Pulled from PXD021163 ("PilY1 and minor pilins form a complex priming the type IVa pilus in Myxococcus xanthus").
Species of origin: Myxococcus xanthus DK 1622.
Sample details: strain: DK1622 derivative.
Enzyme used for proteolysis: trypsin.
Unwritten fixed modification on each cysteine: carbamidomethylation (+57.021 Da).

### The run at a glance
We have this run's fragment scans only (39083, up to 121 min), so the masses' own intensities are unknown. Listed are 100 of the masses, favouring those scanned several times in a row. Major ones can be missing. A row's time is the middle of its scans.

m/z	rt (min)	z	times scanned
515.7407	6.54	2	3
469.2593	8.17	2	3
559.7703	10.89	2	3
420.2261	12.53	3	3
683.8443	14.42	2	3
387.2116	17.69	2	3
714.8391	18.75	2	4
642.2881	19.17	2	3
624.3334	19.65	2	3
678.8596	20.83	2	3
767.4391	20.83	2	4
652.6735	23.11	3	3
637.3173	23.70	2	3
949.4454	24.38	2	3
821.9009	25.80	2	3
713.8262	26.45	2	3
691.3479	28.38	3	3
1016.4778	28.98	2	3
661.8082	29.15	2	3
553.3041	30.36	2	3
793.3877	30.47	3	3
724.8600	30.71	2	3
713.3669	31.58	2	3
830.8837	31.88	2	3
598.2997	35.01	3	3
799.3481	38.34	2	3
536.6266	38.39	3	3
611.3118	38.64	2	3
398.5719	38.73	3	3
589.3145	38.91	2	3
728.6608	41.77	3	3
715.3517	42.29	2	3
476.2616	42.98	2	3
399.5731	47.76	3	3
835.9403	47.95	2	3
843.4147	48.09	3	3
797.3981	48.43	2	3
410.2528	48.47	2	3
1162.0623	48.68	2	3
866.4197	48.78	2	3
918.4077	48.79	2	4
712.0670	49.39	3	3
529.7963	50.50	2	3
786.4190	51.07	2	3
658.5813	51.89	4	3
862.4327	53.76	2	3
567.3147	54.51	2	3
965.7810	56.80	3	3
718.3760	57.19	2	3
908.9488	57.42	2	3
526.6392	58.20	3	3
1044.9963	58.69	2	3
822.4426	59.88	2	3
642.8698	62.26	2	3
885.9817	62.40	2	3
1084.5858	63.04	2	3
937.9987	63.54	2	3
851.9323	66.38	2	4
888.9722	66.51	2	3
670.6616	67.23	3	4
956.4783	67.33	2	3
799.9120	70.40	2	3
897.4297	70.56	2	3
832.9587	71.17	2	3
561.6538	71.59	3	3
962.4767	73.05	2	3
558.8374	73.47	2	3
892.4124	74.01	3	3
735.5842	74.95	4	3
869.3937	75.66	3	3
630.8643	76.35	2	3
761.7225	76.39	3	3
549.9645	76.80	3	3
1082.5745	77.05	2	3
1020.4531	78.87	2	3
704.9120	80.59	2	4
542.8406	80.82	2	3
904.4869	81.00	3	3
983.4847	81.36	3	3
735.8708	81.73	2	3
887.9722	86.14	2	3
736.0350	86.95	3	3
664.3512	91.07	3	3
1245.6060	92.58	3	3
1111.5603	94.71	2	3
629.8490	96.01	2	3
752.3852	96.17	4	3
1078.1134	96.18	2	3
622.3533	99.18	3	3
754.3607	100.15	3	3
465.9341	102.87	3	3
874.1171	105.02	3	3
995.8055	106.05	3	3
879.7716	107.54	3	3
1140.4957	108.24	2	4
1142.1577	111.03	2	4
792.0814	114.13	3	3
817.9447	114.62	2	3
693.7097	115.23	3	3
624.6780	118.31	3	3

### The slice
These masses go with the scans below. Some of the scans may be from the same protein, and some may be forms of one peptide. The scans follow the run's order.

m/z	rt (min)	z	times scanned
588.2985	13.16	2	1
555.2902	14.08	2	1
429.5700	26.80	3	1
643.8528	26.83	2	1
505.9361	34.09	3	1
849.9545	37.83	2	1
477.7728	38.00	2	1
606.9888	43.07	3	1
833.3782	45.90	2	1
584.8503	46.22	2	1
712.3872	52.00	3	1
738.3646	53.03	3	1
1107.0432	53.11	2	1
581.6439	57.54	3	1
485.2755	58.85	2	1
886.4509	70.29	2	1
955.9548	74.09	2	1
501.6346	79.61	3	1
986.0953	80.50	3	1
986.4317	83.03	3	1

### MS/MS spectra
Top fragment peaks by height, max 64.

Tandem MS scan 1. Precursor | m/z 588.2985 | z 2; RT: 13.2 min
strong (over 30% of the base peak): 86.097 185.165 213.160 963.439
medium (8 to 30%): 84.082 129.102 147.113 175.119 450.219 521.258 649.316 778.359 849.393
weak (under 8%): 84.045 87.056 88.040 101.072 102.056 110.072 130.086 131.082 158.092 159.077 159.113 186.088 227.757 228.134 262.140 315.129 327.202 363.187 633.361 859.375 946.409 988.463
Fragment matches:
147.11  y1 +K
262.14  y2 +D
363.19  y3 +T
450.22  y4 +S
521.26  y5 +A
649.32  y6 +Q
778.36  y7 +E
849.39  y8 +A
963.44  y9 +N
213.16  b2 +VL
327.20  b3 +N
129.10  y1-H2O
130.09  y1-NH3
946.41  y9-NH3
185.17  a2
131.08  int(AS-CO)
158.09  int(NA-CO)
159.08  int(AS)
186.09  int(NA)
228.13  int(LN)
315.13  int(NAE)
84.05  imm. E-H2O
84.08  imm. K-NH3
86.10  imm. L/I
87.06  imm. N
88.04  imm. D
101.07  imm. Q
102.06  imm. E
Leading candidate: VLNAEQASTDK (high)
From: DNA topoisomerase (ATP-hydrolyzing) (MXAN_2483, Q1D9H0)

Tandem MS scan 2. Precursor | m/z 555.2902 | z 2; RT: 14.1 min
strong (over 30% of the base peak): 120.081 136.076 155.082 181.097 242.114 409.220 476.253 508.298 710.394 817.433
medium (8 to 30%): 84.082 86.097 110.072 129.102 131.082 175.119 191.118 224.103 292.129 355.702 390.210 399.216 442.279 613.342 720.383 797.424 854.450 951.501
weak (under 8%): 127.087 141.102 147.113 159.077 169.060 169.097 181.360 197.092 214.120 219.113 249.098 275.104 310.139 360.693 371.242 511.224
Fragment matches:
175.12  y1 +R
442.28  y4 +PAV
613.34  y6 +GN
710.39  y7 +P
355.70  y7++
797.42  y8 +S
399.22  y8++
854.45  y9 +G
951.50  y10 +P
476.25  y10++
159.08  b2 +SA
390.21  y8-H2O++
131.08  a2
224.10  int(PGS-H2O)
242.11  int(PGS)
Leading candidate: SAPGSPGNPAVR (high)
From: Cobalt-zinc-cadmium resistance protein (MXAN_0985, Q1DDM7)

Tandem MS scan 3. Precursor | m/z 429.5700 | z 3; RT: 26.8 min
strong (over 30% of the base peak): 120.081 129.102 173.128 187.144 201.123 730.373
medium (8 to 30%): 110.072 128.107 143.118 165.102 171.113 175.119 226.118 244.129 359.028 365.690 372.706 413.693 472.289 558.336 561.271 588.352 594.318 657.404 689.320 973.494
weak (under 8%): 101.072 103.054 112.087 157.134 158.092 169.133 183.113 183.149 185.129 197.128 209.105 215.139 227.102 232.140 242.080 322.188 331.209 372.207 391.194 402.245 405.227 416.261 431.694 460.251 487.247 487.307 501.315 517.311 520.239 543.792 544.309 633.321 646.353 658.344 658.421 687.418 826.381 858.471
Fragment matches:
175.12  y1 +R
391.19  y3 +TD
520.24  y4 +E
633.32  y5 +L
730.37  y6 +P
365.69  y6++
858.47  y7 +K
973.49  y8 +D
487.25  y8++
543.79  y9++ +I
594.32  y10++ +T
201.12  b2 +VT
158.09  y1-NH3
183.11  b2-H2O
173.13  a2
112.09  imm. R-NH3
Leading candidate: VTIDKPLETDR (high)
From: DNA topoisomerase (ATP-hydrolyzing) (MXAN_2483, Q1D9H0)
Further peaks fit a co-eluting peptide: FQLAHGGDEVGR/3 at m/z 429.21, with y2 232.14, y3 331.21, y4 460.25, y7 689.32, b8 826.38

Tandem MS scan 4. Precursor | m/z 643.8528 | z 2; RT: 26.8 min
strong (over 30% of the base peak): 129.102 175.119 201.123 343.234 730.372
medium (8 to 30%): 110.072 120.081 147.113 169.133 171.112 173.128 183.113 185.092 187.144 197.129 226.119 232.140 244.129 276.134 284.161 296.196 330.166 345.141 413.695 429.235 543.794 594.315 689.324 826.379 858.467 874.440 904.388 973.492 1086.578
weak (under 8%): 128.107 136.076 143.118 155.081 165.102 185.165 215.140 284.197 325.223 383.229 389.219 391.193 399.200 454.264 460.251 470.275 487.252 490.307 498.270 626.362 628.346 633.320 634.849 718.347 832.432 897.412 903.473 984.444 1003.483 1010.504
Same neutral mass as scan 3, in a different charge state and at about the same time. Recurring here: that scan's y3, y5, y6, y7, y8, y8++, y9++ and y10++.
Fragment matches:
175.12  y1 +R
391.19  y3 +TD
633.32  y5 +LE
730.37  y6 +P
858.47  y7 +K
973.49  y8 +D
487.25  y8++
1086.58  y9 +I
543.79  y9++
594.32  y10++ +T
201.12  b2 +VT
429.24  b4 +ID
183.11  b2-H2O
296.20  b3-H2O
173.13  a2
634.85  precursor-H2O++
330.17  int(TID)
454.26  int(IDKP)
Leading candidate: VTIDKPLETDR (high)
From: DNA topoisomerase (ATP-hydrolyzing) (MXAN_2483, Q1D9H0)

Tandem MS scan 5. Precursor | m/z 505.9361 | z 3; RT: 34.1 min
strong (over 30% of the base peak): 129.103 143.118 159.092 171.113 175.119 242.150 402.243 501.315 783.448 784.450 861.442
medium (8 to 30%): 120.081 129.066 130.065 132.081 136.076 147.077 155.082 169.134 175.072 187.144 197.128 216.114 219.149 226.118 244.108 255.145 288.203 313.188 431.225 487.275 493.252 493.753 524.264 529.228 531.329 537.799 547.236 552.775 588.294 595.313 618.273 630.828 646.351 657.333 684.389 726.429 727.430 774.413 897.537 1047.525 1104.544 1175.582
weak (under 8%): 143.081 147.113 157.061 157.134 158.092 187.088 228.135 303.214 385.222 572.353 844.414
Fragment matches:
175.12  y1 +R
303.21  y2 +K
531.33  y4 +EV
646.35  y5 +D
774.41  y6 +Q
861.44  y7 +S
431.23  y7++
1047.53  y8 +W
524.26  y8++
1104.54  y9 +G
552.78  y9++
1175.58  y10 +A
588.29  y10++
171.11  b2 +VA
242.15  b3 +A
158.09  y1-NH3
844.41  y7-NH3
143.12  a2
129.07  int(AG)
143.08  int(AA)
216.11  int(GW-CO)
228.14  int(VAG)
244.11  int(GW)
313.19  int(AAVA)
159.09  imm. W
Leading candidate: VAAVAGWSQDEVKR (high)
From: Phasin family protein (MXAN_3080, Q1D7U0)

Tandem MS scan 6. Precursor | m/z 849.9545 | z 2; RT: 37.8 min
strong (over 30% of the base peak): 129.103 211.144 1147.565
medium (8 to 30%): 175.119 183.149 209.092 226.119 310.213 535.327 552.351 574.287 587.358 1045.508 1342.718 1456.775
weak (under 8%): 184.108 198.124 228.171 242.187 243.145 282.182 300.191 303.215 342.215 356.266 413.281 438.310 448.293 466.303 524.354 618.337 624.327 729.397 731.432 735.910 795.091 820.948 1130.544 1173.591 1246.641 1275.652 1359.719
Fragment matches:
175.12  y1 +R
1147.57  y11
574.29  y11++
1246.64  y12 +V
1359.72  y13 +L
1456.78  y14 +P
243.15  b2 +NK
552.35  b5 +PLV
1130.54  y11-NH3
226.12  b2-NH3
535.33  b5-NH3
524.35  a5
183.15  int(PL-CO)
211.14  int(PL)
310.21  int(PLV)
438.31  int(KPLV)
Leading candidate: NKPLVPAGSAAFYHAR (fairly high)
From: DNA topoisomerase (ATP-hydrolyzing) (MXAN_2483, Q1D9H0)

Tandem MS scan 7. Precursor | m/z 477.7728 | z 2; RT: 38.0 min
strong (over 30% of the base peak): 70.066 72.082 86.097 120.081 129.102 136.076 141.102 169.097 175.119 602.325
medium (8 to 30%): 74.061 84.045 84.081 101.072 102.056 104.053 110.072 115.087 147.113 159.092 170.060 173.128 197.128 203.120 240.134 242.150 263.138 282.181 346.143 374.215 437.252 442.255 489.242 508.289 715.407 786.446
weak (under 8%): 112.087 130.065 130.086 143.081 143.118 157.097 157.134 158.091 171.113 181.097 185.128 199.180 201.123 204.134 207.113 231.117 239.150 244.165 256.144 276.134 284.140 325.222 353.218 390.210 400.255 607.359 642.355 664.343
Fragment matches:
175.12  y1 +R
374.22  y4 +AAG
489.24  y5 +D
602.33  y6 +L
715.41  y7 +L
786.45  y8 +A
442.26  y9++ +P
169.10  b2 +AP
240.13  b3 +A
353.22  b4 +L
158.09  y1-NH3
141.10  a2
325.22  a4
115.09  int(AA-CO)
143.08  int(AA)
157.13  int(AL-CO)
185.13  int(AL)
282.18  int(PAL)
70.07  imm. P
86.10  imm. L/I
112.09  imm. R-NH3
Leading candidate: APALLDAAGR (high)
From: Cobalt-zinc-cadmium resistance protein (MXAN_0985, Q1DDM7)

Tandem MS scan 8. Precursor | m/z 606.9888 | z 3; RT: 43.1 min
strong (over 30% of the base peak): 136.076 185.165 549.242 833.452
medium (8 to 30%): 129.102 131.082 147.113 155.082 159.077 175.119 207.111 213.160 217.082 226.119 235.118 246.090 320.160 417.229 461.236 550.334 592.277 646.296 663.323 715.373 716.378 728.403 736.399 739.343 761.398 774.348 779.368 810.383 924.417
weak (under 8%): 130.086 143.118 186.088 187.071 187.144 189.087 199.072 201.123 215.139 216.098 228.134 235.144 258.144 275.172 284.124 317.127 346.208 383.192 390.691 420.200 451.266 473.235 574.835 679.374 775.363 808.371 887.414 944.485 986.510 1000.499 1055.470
Fragment matches:
175.12  y1 +R
451.27  y3 +YL
550.33  y4 +V
679.37  y5 +E
736.40  y6 +G
833.45  y7 +P
417.23  y7++
213.16  b2 +LV
761.40  b7
986.51  b9 +PQ
944.49  y8-NH3
185.17  a2
284.12  int(PGE)
383.19  int(PGEV)
420.20  int(PHAN)
549.24  int(PHANE)
646.30  int(PHANEP)
136.08  imm. Y
Leading candidate: LVPHANEPQPGEVYLR (high)
From: JAB domain-containing protein (MXAN_0025, Q1DGB5)
Further peaks fit a co-eluting peptide: SAMNAFMDAQK/2 at m/z 607.27, with y1 147.11, b2 159.08, y2 275.17, y3 346.21, y4 461.24, y5 592.28, y6 739.34, y7 810.38, y9 1055.47

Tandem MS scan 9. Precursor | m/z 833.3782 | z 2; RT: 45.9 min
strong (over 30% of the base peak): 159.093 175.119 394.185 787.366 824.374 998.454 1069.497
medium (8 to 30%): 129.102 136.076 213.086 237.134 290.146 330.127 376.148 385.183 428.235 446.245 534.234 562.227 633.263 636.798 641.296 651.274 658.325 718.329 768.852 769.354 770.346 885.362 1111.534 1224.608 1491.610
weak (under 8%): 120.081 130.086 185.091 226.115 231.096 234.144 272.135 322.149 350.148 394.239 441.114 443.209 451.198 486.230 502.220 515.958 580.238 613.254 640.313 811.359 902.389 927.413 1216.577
Fragment matches:
175.12  y1 +R
290.15  y2 +D
446.25  y3 +R
658.33  y5 +PD
787.37  y6 +E
394.19  y6++
902.39  y7 +D
636.80  y10++ +WAL
718.33  y11++ +Y
768.85  y12++ +T
231.10  b2 +ET
580.24  b4 +YW
651.27  b5 +A
272.14  y2-H2O
428.24  y3-H2O
640.31  y5-H2O
641.30  y5-NH3
769.35  y6-H2O
770.35  y6-NH3
385.18  y6-H2O++
885.36  y7-NH3
998.45  y8-NH3
1069.50  y9-NH3
213.09  b2-H2O
376.15  b3-H2O
562.23  b4-H2O
633.26  b5-H2O
824.37  precursor-H2O++
350.15  int(YW)
451.20  int(TYW)
486.23  int(WALD)
136.08  imm. Y
159.09  imm. W
Leading candidate: ETYWALDEPDRDR (high)
From: DNA topoisomerase (ATP-hydrolyzing) (MXAN_2483, Q1D9H0)

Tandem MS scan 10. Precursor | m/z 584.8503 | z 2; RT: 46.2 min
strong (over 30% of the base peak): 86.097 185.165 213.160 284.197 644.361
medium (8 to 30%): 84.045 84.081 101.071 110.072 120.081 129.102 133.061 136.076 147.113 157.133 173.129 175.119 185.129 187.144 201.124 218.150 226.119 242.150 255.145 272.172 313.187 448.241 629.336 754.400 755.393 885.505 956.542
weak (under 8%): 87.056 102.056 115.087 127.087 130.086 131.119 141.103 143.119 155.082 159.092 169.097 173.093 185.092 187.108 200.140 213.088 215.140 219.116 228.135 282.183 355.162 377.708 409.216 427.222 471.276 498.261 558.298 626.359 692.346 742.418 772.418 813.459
Fragment matches:
147.11  y1 +K
218.15  y2 +A
448.24  y4 +TE
644.36  y6 +PV
772.42  y7 +Q
885.51  y8 +L
956.54  y9 +A
213.16  b2 +VL
284.20  b3 +A
129.10  y1-H2O
130.09  y1-NH3
200.14  y2-H2O
201.12  y2-NH3
755.39  y7-NH3
377.71  y7-H2O++
185.17  a2
157.13  int(LA-CO)
185.13  int(LA)
226.12  int(QP)
242.15  int(LQ)
313.19  int(ALQ)
84.05  imm. E-H2O
84.08  imm. K-NH3
86.10  imm. L/I
101.07  imm. Q
102.06  imm. E
Leading candidate: VLALQPVTEAK (high)
From: Cobalt-zinc-cadmium resistance protein (MXAN_0985, Q1DDM7)

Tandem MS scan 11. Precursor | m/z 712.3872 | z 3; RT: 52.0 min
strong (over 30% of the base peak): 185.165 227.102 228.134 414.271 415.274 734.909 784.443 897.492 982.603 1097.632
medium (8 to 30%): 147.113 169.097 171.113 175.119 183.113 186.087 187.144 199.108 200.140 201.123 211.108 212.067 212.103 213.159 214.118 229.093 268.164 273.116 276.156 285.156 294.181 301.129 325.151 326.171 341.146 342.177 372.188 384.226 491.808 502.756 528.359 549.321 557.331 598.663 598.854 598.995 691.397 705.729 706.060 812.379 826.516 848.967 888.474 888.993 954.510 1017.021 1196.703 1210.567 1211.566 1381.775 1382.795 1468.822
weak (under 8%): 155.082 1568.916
Fragment matches:
147.11  y1 +K
276.16  y2 +E
557.33  y5 +PAL
826.52  y7 +LR
982.60  y9 +GV
491.81  y9++
1097.63  y10 +D
549.32  y10++
1196.70  y11 +V
598.85  y11++
1381.78  y13 +GQ
691.40  y13++
1468.82  y14 +S
734.91  y14++
784.44  y15++ +V
848.97  y16++ +E
897.49  y17++ +P
598.66  y17+++
954.51  y18++ +N
228.13  b2 +LN
342.18  b3 +N
1210.57  b12
211.11  b2-NH3
325.15  b3-NH3
200.14  a2
169.10  int(PA)
185.17  int(VL-CO)
186.09  int(GQ)
199.11  int(PE-CO)
212.10  int(NP)
213.16  int(VL)
227.10  int(PE)
229.09  int(NN)
285.16  int(GQV)
326.17  int(PEV)
341.15  int(NPE)
372.19  int(VSGQ)
599.00  y17+++ 13C
Leading candidate: LNNPEVSGQVDGVLRPALEK (high)
From: DNA topoisomerase (ATP-hydrolyzing) (MXAN_2483, Q1D9H0)

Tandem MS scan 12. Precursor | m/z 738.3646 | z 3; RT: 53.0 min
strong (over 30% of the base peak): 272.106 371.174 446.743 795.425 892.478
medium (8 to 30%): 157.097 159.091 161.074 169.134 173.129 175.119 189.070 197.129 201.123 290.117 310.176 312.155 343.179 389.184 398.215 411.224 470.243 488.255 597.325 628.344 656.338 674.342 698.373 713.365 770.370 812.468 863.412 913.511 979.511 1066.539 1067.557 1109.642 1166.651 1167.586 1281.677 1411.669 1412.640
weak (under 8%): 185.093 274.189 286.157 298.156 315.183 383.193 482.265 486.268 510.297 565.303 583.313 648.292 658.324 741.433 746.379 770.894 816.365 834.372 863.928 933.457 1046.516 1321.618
Fragment matches:
310.18  y2 +YK
411.22  y3 +T
510.30  y4 +V
597.33  y5 +S
698.37  y6 +T
795.43  y7 +P
398.22  y7++
892.48  y8 +P
446.74  y8++
979.51  y9 +S
1066.54  y10 +S
1167.59  y11 +T
1411.67  y13 +DE
770.37  y14++ +K
863.41  y15++ +W
189.07  b2 +GM
290.12  b3 +T
389.18  b4 +V
488.26  b5 +V
674.34  b6 +W
1321.62  b12
272.11  b3-H2O
371.17  b4-H2O
470.24  b5-H2O
161.07  a2
157.10  int(SP-CO)
173.13  int(TV-CO)
185.09  int(SP)
201.12  int(TV)
286.16  int(VW)
315.18  int(WK)
383.19  int(SPPT)
482.27  int(PPTSV)
486.27  int(TVVW)
583.31  int(PPTSVT)
159.09  imm. W
Leading candidate: GMTVVWKDETSSPPTSVTYK (high)
From: DNA topoisomerase (ATP-hydrolyzing) (MXAN_2483, Q1D9H0)

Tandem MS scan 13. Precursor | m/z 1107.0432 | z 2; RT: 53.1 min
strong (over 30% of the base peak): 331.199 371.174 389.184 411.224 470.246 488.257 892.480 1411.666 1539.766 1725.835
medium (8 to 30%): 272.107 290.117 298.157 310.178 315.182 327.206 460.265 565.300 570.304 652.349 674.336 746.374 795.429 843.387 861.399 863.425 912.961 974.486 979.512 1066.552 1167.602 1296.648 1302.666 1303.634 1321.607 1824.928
Same neutral mass as scan 12, in a different charge state and at about the same time. The peaks in common include scan 12's y3, y7, y8, y9, y10, y11, y13 and y15++.
Fragment matches:
310.18  y2 +YK
411.22  y3 +T
795.43  y7
892.48  y8 +P
979.51  y9 +S
1066.55  y10 +S
1167.60  y11 +T
1296.65  y12 +E
1411.67  y13 +D
1539.77  y14 +K
1725.84  y15 +W
863.43  y15++
1824.93  y16 +V
912.96  y16++
290.12  b3 +GMT
389.18  b4 +V
488.26  b5 +V
674.34  b6 +W
1321.61  b12
272.11  b3-H2O
371.17  b4-H2O
470.25  b5-H2O
843.39  b16-H2O++
460.27  a5
315.18  int(WK)
Leading candidate: GMTVVWKDETSSPPTSVTYK (high)
From: DNA topoisomerase (ATP-hydrolyzing) (MXAN_2483, Q1D9H0)

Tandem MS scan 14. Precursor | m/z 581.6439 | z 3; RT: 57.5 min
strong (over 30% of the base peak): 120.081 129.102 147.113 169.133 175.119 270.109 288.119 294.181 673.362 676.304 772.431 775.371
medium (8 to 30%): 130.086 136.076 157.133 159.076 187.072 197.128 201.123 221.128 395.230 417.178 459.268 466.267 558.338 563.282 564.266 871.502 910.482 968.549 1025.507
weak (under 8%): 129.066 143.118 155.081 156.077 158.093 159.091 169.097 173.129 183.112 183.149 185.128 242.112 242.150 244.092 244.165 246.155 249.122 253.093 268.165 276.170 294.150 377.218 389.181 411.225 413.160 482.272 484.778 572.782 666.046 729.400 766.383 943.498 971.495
Fragment matches:
175.12  y1 +R
246.16  y2 +A
459.27  y4 +NV
558.34  y5 +V
673.36  y6 +D
772.43  y7 +V
871.50  y8 +V
968.55  y9 +P
484.78  y9++
676.30  b6
775.37  b7 +V
971.50  b9 +PV
158.09  y1-NH3
943.50  a9
244.09  int(AGD)
411.23  int(DVPV)
120.08  imm. F
Leading candidate: RFEAGDVPVVDVNVAR (high)
From: Cobalt-zinc-cadmium resistance protein (MXAN_0985, Q1DDM7)

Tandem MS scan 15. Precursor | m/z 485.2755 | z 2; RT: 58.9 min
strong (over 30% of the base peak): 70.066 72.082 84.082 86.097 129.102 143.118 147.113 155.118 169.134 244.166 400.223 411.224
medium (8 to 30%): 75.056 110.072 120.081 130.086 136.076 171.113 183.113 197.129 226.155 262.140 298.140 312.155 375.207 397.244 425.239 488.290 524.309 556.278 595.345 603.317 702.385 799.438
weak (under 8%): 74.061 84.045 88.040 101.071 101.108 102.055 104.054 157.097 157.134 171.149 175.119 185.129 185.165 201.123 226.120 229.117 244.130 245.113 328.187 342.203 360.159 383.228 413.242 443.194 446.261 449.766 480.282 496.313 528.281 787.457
Fragment matches:
147.11  y1 +K
244.17  y2 +P
375.21  y3 +M
488.29  y4 +I
603.32  y5 +D
702.39  y6 +V
799.44  y7 +P
400.22  y7++
171.11  b2 +GI
595.35  b6
129.10  y1-H2O
130.09  y1-NH3
226.16  y2-H2O
143.12  a2
169.13  int(PV-CO)
197.13  int(PV)
201.12  int(DI-CO)
229.12  int(DI)
312.16  int(PVD)
328.19  int(VDI)
360.16  int(DIM)
425.24  int(IPVD)
556.28  int(PVDIM)
70.07  imm. P
72.08  imm. V
84.08  imm. K-NH3
86.10  imm. L/I
88.04  imm. D
101.11  imm. K
104.05  imm. M
Leading candidate: GIPVDIMPK (high)
From: DNA topoisomerase (ATP-hydrolyzing) (MXAN_2483, Q1D9H0)

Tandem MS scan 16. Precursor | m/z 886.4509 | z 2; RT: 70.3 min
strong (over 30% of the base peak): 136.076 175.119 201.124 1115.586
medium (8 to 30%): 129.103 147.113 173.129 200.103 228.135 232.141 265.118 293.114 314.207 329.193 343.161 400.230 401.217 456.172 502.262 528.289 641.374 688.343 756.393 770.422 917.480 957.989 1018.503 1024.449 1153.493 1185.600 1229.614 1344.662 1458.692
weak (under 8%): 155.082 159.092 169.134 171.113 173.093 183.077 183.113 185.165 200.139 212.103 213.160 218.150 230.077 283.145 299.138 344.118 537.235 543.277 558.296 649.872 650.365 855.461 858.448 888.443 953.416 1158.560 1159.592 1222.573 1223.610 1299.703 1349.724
Fragment matches:
175.12  y1 +R
329.19  y3 +GP
400.23  y4 +A
528.29  y5 +Q
641.37  y6 +L
770.42  y7 +E
917.48  y8 +F
1115.59  y10 +PT
558.30  y10++
1229.61  y11 +N
1344.66  y12 +D
1458.69  y13 +N
201.12  b2 +SL
314.21  b3 +L
543.28  b5 +ND
183.11  b2-H2O
173.13  a2
155.08  int(GP)
200.10  int(QA)
200.14  int(LN-CO)
212.10  int(NP)
228.14  int(LN)
230.08  int(ND)
343.16  int(LND)
344.12  int(NDN)
Leading candidate: SLLNDNPTFELQAGPR (high)
From: Cobalt-zinc-cadmium resistance protein (MXAN_0985, Q1DDM7)

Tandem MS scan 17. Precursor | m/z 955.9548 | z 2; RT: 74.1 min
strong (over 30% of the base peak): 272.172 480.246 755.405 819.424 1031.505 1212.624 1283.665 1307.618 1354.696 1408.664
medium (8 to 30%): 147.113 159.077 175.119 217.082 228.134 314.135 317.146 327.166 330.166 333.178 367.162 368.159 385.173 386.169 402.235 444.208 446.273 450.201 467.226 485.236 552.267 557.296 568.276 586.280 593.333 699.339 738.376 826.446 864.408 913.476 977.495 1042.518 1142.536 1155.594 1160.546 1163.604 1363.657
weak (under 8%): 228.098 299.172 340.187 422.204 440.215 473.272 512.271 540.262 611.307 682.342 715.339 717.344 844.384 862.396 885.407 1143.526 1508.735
Fragment matches:
147.11  y1 +K
333.18  y3 +GE
480.25  y4 +F
593.33  y5 +I
819.42  y7 +PE
1031.51  y9 +PD
1160.55  y10 +E
1307.62  y11 +F
1408.66  y12 +T
159.08  b2 +GT
317.15  b4 +GT
1142.54  y10-H2O
1143.53  y10-NH3
386.17  b5-H2O
485.24  b6-H2O
586.28  b7-H2O
862.40  b9-H2O
340.19  int(PEI)
552.27  int(PDPEI)
699.34  int(PDPEIF)
Leading candidate: GTGTSVTFEPDPEIFGEK (high)
From: DNA topoisomerase (ATP-hydrolyzing) (MXAN_2483, Q1D9H0)

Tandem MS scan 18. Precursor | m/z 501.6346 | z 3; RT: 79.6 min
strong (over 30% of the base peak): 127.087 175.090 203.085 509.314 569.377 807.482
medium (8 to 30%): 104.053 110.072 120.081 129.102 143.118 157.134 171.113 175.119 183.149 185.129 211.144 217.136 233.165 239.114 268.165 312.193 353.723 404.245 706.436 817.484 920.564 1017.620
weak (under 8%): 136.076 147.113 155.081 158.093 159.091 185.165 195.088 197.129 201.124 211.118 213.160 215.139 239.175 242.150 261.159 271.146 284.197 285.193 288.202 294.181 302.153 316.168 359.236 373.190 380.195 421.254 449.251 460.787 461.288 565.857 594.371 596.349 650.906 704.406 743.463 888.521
Fragment matches:
175.12  y1 +R
288.20  y2 +I
359.24  y3 +A
569.38  y5 +PL
285.19  y5++
706.44  y6 +H
353.72  y6++
807.48  y7 +T
404.25  y7++
920.56  y8 +L
460.79  y8++
1017.62  y9 +P
509.31  y9++
565.86  y10++ +L
594.37  y11++ +G
650.91  y12++ +L
203.09  b2 +AM
316.17  b3 +L
373.19  b4 +G
158.09  y1-NH3
175.09  a2
143.12  int(LG-CO)
157.13  int(LA-CO)
171.11  int(LG)
183.15  int(LP-CO)
185.13  int(LA)
197.13  int(LT-H2O)
211.12  int(TH-CO)
211.14  int(LP)
215.14  int(LT)
239.11  int(TH)
268.17  int(GLP)
284.20  int(LGL)
294.18  int(PLT-H2O)
302.15  int(MLG)
312.19  int(PLT)
449.25  int(PLTH)
104.05  imm. M
110.07  imm. H
Leading candidate: AMLGLPLTHPLAIR (high)
From: Cobalt-zinc-cadmium resistance protein (MXAN_0985, Q1DDM7)

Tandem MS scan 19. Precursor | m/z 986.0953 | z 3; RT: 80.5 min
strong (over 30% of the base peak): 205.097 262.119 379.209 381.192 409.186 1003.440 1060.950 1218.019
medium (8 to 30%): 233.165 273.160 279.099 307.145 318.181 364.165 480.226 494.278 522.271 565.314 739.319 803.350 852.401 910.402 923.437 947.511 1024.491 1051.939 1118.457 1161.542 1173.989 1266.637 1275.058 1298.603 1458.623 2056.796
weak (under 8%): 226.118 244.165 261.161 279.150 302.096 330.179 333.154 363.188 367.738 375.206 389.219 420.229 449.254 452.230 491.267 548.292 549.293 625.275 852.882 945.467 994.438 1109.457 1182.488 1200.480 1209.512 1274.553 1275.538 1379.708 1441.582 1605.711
Fragment matches:
379.21  y3 +GFR
625.28  y5 +MD
739.32  y6 +N
852.40  y7 +I
923.44  y8 +A
1024.49  y9 +T
1161.54  y10 +H
1298.60  y11 +H
1458.62  y12 +C
1605.71  y13 +F
803.35  y13++
852.88  y14++ +V
910.40  y15++ +D
1003.44  y17++ +GE
1060.95  y18++ +N(deam)
1118.46  y19++ +D
1182.49  y20++ +Q
1218.02  y21++ +A
1274.55  y22++ +I
205.10  b2 +GF
262.12  b3 +G
409.19  b4 +F
522.27  b5 +I
994.44  y17-H2O++
1051.94  y18-H2O++
1109.46  y19-H2O++
1173.99  y20-NH3++
1209.51  y21-NH3++
381.19  a4
494.28  a5
233.17  int(FI-CO)
261.16  int(FI)
302.10  int(N(deam)GE)
318.18  int(GFI)
389.22  int(GFIA)
1275.06  y22++ 13C
Leading candidate: GFGFIAQDN(deam)GEDVFCHHTAINMDGFR (high)
From: Cold-shock protein CspB (cspB, Q1D1L2)

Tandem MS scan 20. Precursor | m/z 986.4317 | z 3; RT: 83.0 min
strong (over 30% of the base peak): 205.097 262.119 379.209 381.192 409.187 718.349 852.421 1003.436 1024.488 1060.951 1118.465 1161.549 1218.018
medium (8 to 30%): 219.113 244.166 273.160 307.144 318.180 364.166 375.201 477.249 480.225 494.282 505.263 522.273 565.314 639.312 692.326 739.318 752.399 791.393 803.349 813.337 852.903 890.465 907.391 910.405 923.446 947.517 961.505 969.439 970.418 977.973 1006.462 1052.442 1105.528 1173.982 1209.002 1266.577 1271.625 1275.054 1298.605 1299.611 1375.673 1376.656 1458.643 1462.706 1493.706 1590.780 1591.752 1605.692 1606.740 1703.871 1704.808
Fragment matches:
379.21  y3 +GFR
739.32  y6 +NMD
923.45  y8 +AI
1024.49  y9 +T
1161.55  y10 +H
1298.61  y11 +H
1458.64  y12 +C
803.35  y13++ +F
910.41  y15++ +DV
1003.44  y17++ +GE
1060.95  y18++ +N(deam)
1118.47  y19++ +D
1218.02  y21++ +AQ
205.10  b2 +GF
262.12  b3 +G
409.19  b4 +F
522.27  b5 +I
1052.44  y18-NH3++
1173.98  y20-NH3++
1209.00  y21-H2O++
381.19  a4
318.18  int(GFI)
1299.61  y11 13C
Leading candidate: GFGFIAQDN(deam)GEDVFCHHTAINMDGFR at M+1 (fairly high)
From: Cold-shock protein CspB (cspB, Q1D1L2)

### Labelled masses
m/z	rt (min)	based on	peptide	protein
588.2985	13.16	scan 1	VLNAEQASTDK	DNA topoisomerase (ATP-hydrolyzing) (Q1D9H0)
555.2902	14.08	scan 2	SAPGSPGNPAVR	Cobalt-zinc-cadmium resistance protein (Q1DDM7)
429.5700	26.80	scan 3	VTIDKPLETDR	DNA topoisomerase (ATP-hydrolyzing) (Q1D9H0)
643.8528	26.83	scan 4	VTIDKPLETDR	DNA topoisomerase (ATP-hydrolyzing) (Q1D9H0)
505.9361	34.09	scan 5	VAAVAGWSQDEVKR	Phasin family protein (Q1D7U0)
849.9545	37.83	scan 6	NKPLVPAGSAAFYHAR	DNA topoisomerase (ATP-hydrolyzing) (Q1D9H0)
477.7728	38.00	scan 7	APALLDAAGR	Cobalt-zinc-cadmium resistance protein (Q1DDM7)
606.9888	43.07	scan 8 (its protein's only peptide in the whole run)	LVPHANEPQPGEVYLR	JAB domain-containing protein (Q1DGB5) (rests on one peptide)
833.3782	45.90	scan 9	ETYWALDEPDRDR	DNA topoisomerase (ATP-hydrolyzing) (Q1D9H0)
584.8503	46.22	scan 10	VLALQPVTEAK	Cobalt-zinc-cadmium resistance protein (Q1DDM7)
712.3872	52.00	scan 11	LNNPEVSGQVDGVLRPALEK	DNA topoisomerase (ATP-hydrolyzing) (Q1D9H0)
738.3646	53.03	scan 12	GMTVVWKDETSSPPTSVTYK	DNA topoisomerase (ATP-hydrolyzing) (Q1D9H0)
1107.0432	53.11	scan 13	GMTVVWKDETSSPPTSVTYK	DNA topoisomerase (ATP-hydrolyzing) (Q1D9H0)
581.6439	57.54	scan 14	RFEAGDVPVVDVNVAR	Cobalt-zinc-cadmium resistance protein (Q1DDM7)
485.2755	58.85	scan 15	GIPVDIMPK	DNA topoisomerase (ATP-hydrolyzing) (Q1D9H0)
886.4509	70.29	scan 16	SLLNDNPTFELQAGPR	Cobalt-zinc-cadmium resistance protein (Q1DDM7)
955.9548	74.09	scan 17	GTGTSVTFEPDPEIFGEK	DNA topoisomerase (ATP-hydrolyzing) (Q1D9H0)
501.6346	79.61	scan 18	AMLGLPLTHPLAIR	Cobalt-zinc-cadmium resistance protein (Q1DDM7)
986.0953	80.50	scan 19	GFGFIAQDN(deam)GEDVFCHHTAINMDGFR	cspB
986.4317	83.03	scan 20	GFGFIAQDN(deam)GEDVFCHHTAINMDGFR at M+1	cspB

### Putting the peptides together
- Scans 1, 3, 4, 6, 9, 11, 12, 13, 15 and 17: 8 peptides of DNA topoisomerase (ATP-hydrolyzing) (MXAN_2483, Q1D9H0). These scans cover residues 80-88, 165-182, 203-222, 239-254, 347-366, 458-468, 549-561 and 604-614 of its 643 residues.
- Scans 2, 7, 10, 14, 16 and 18: 6 peptides of Cobalt-zinc-cadmium resistance protein (MXAN_0985, Q1DDM7). These scans cover residues 46-55, 68-95, 176-191, 217-230 and 235-245 of its 420 residues.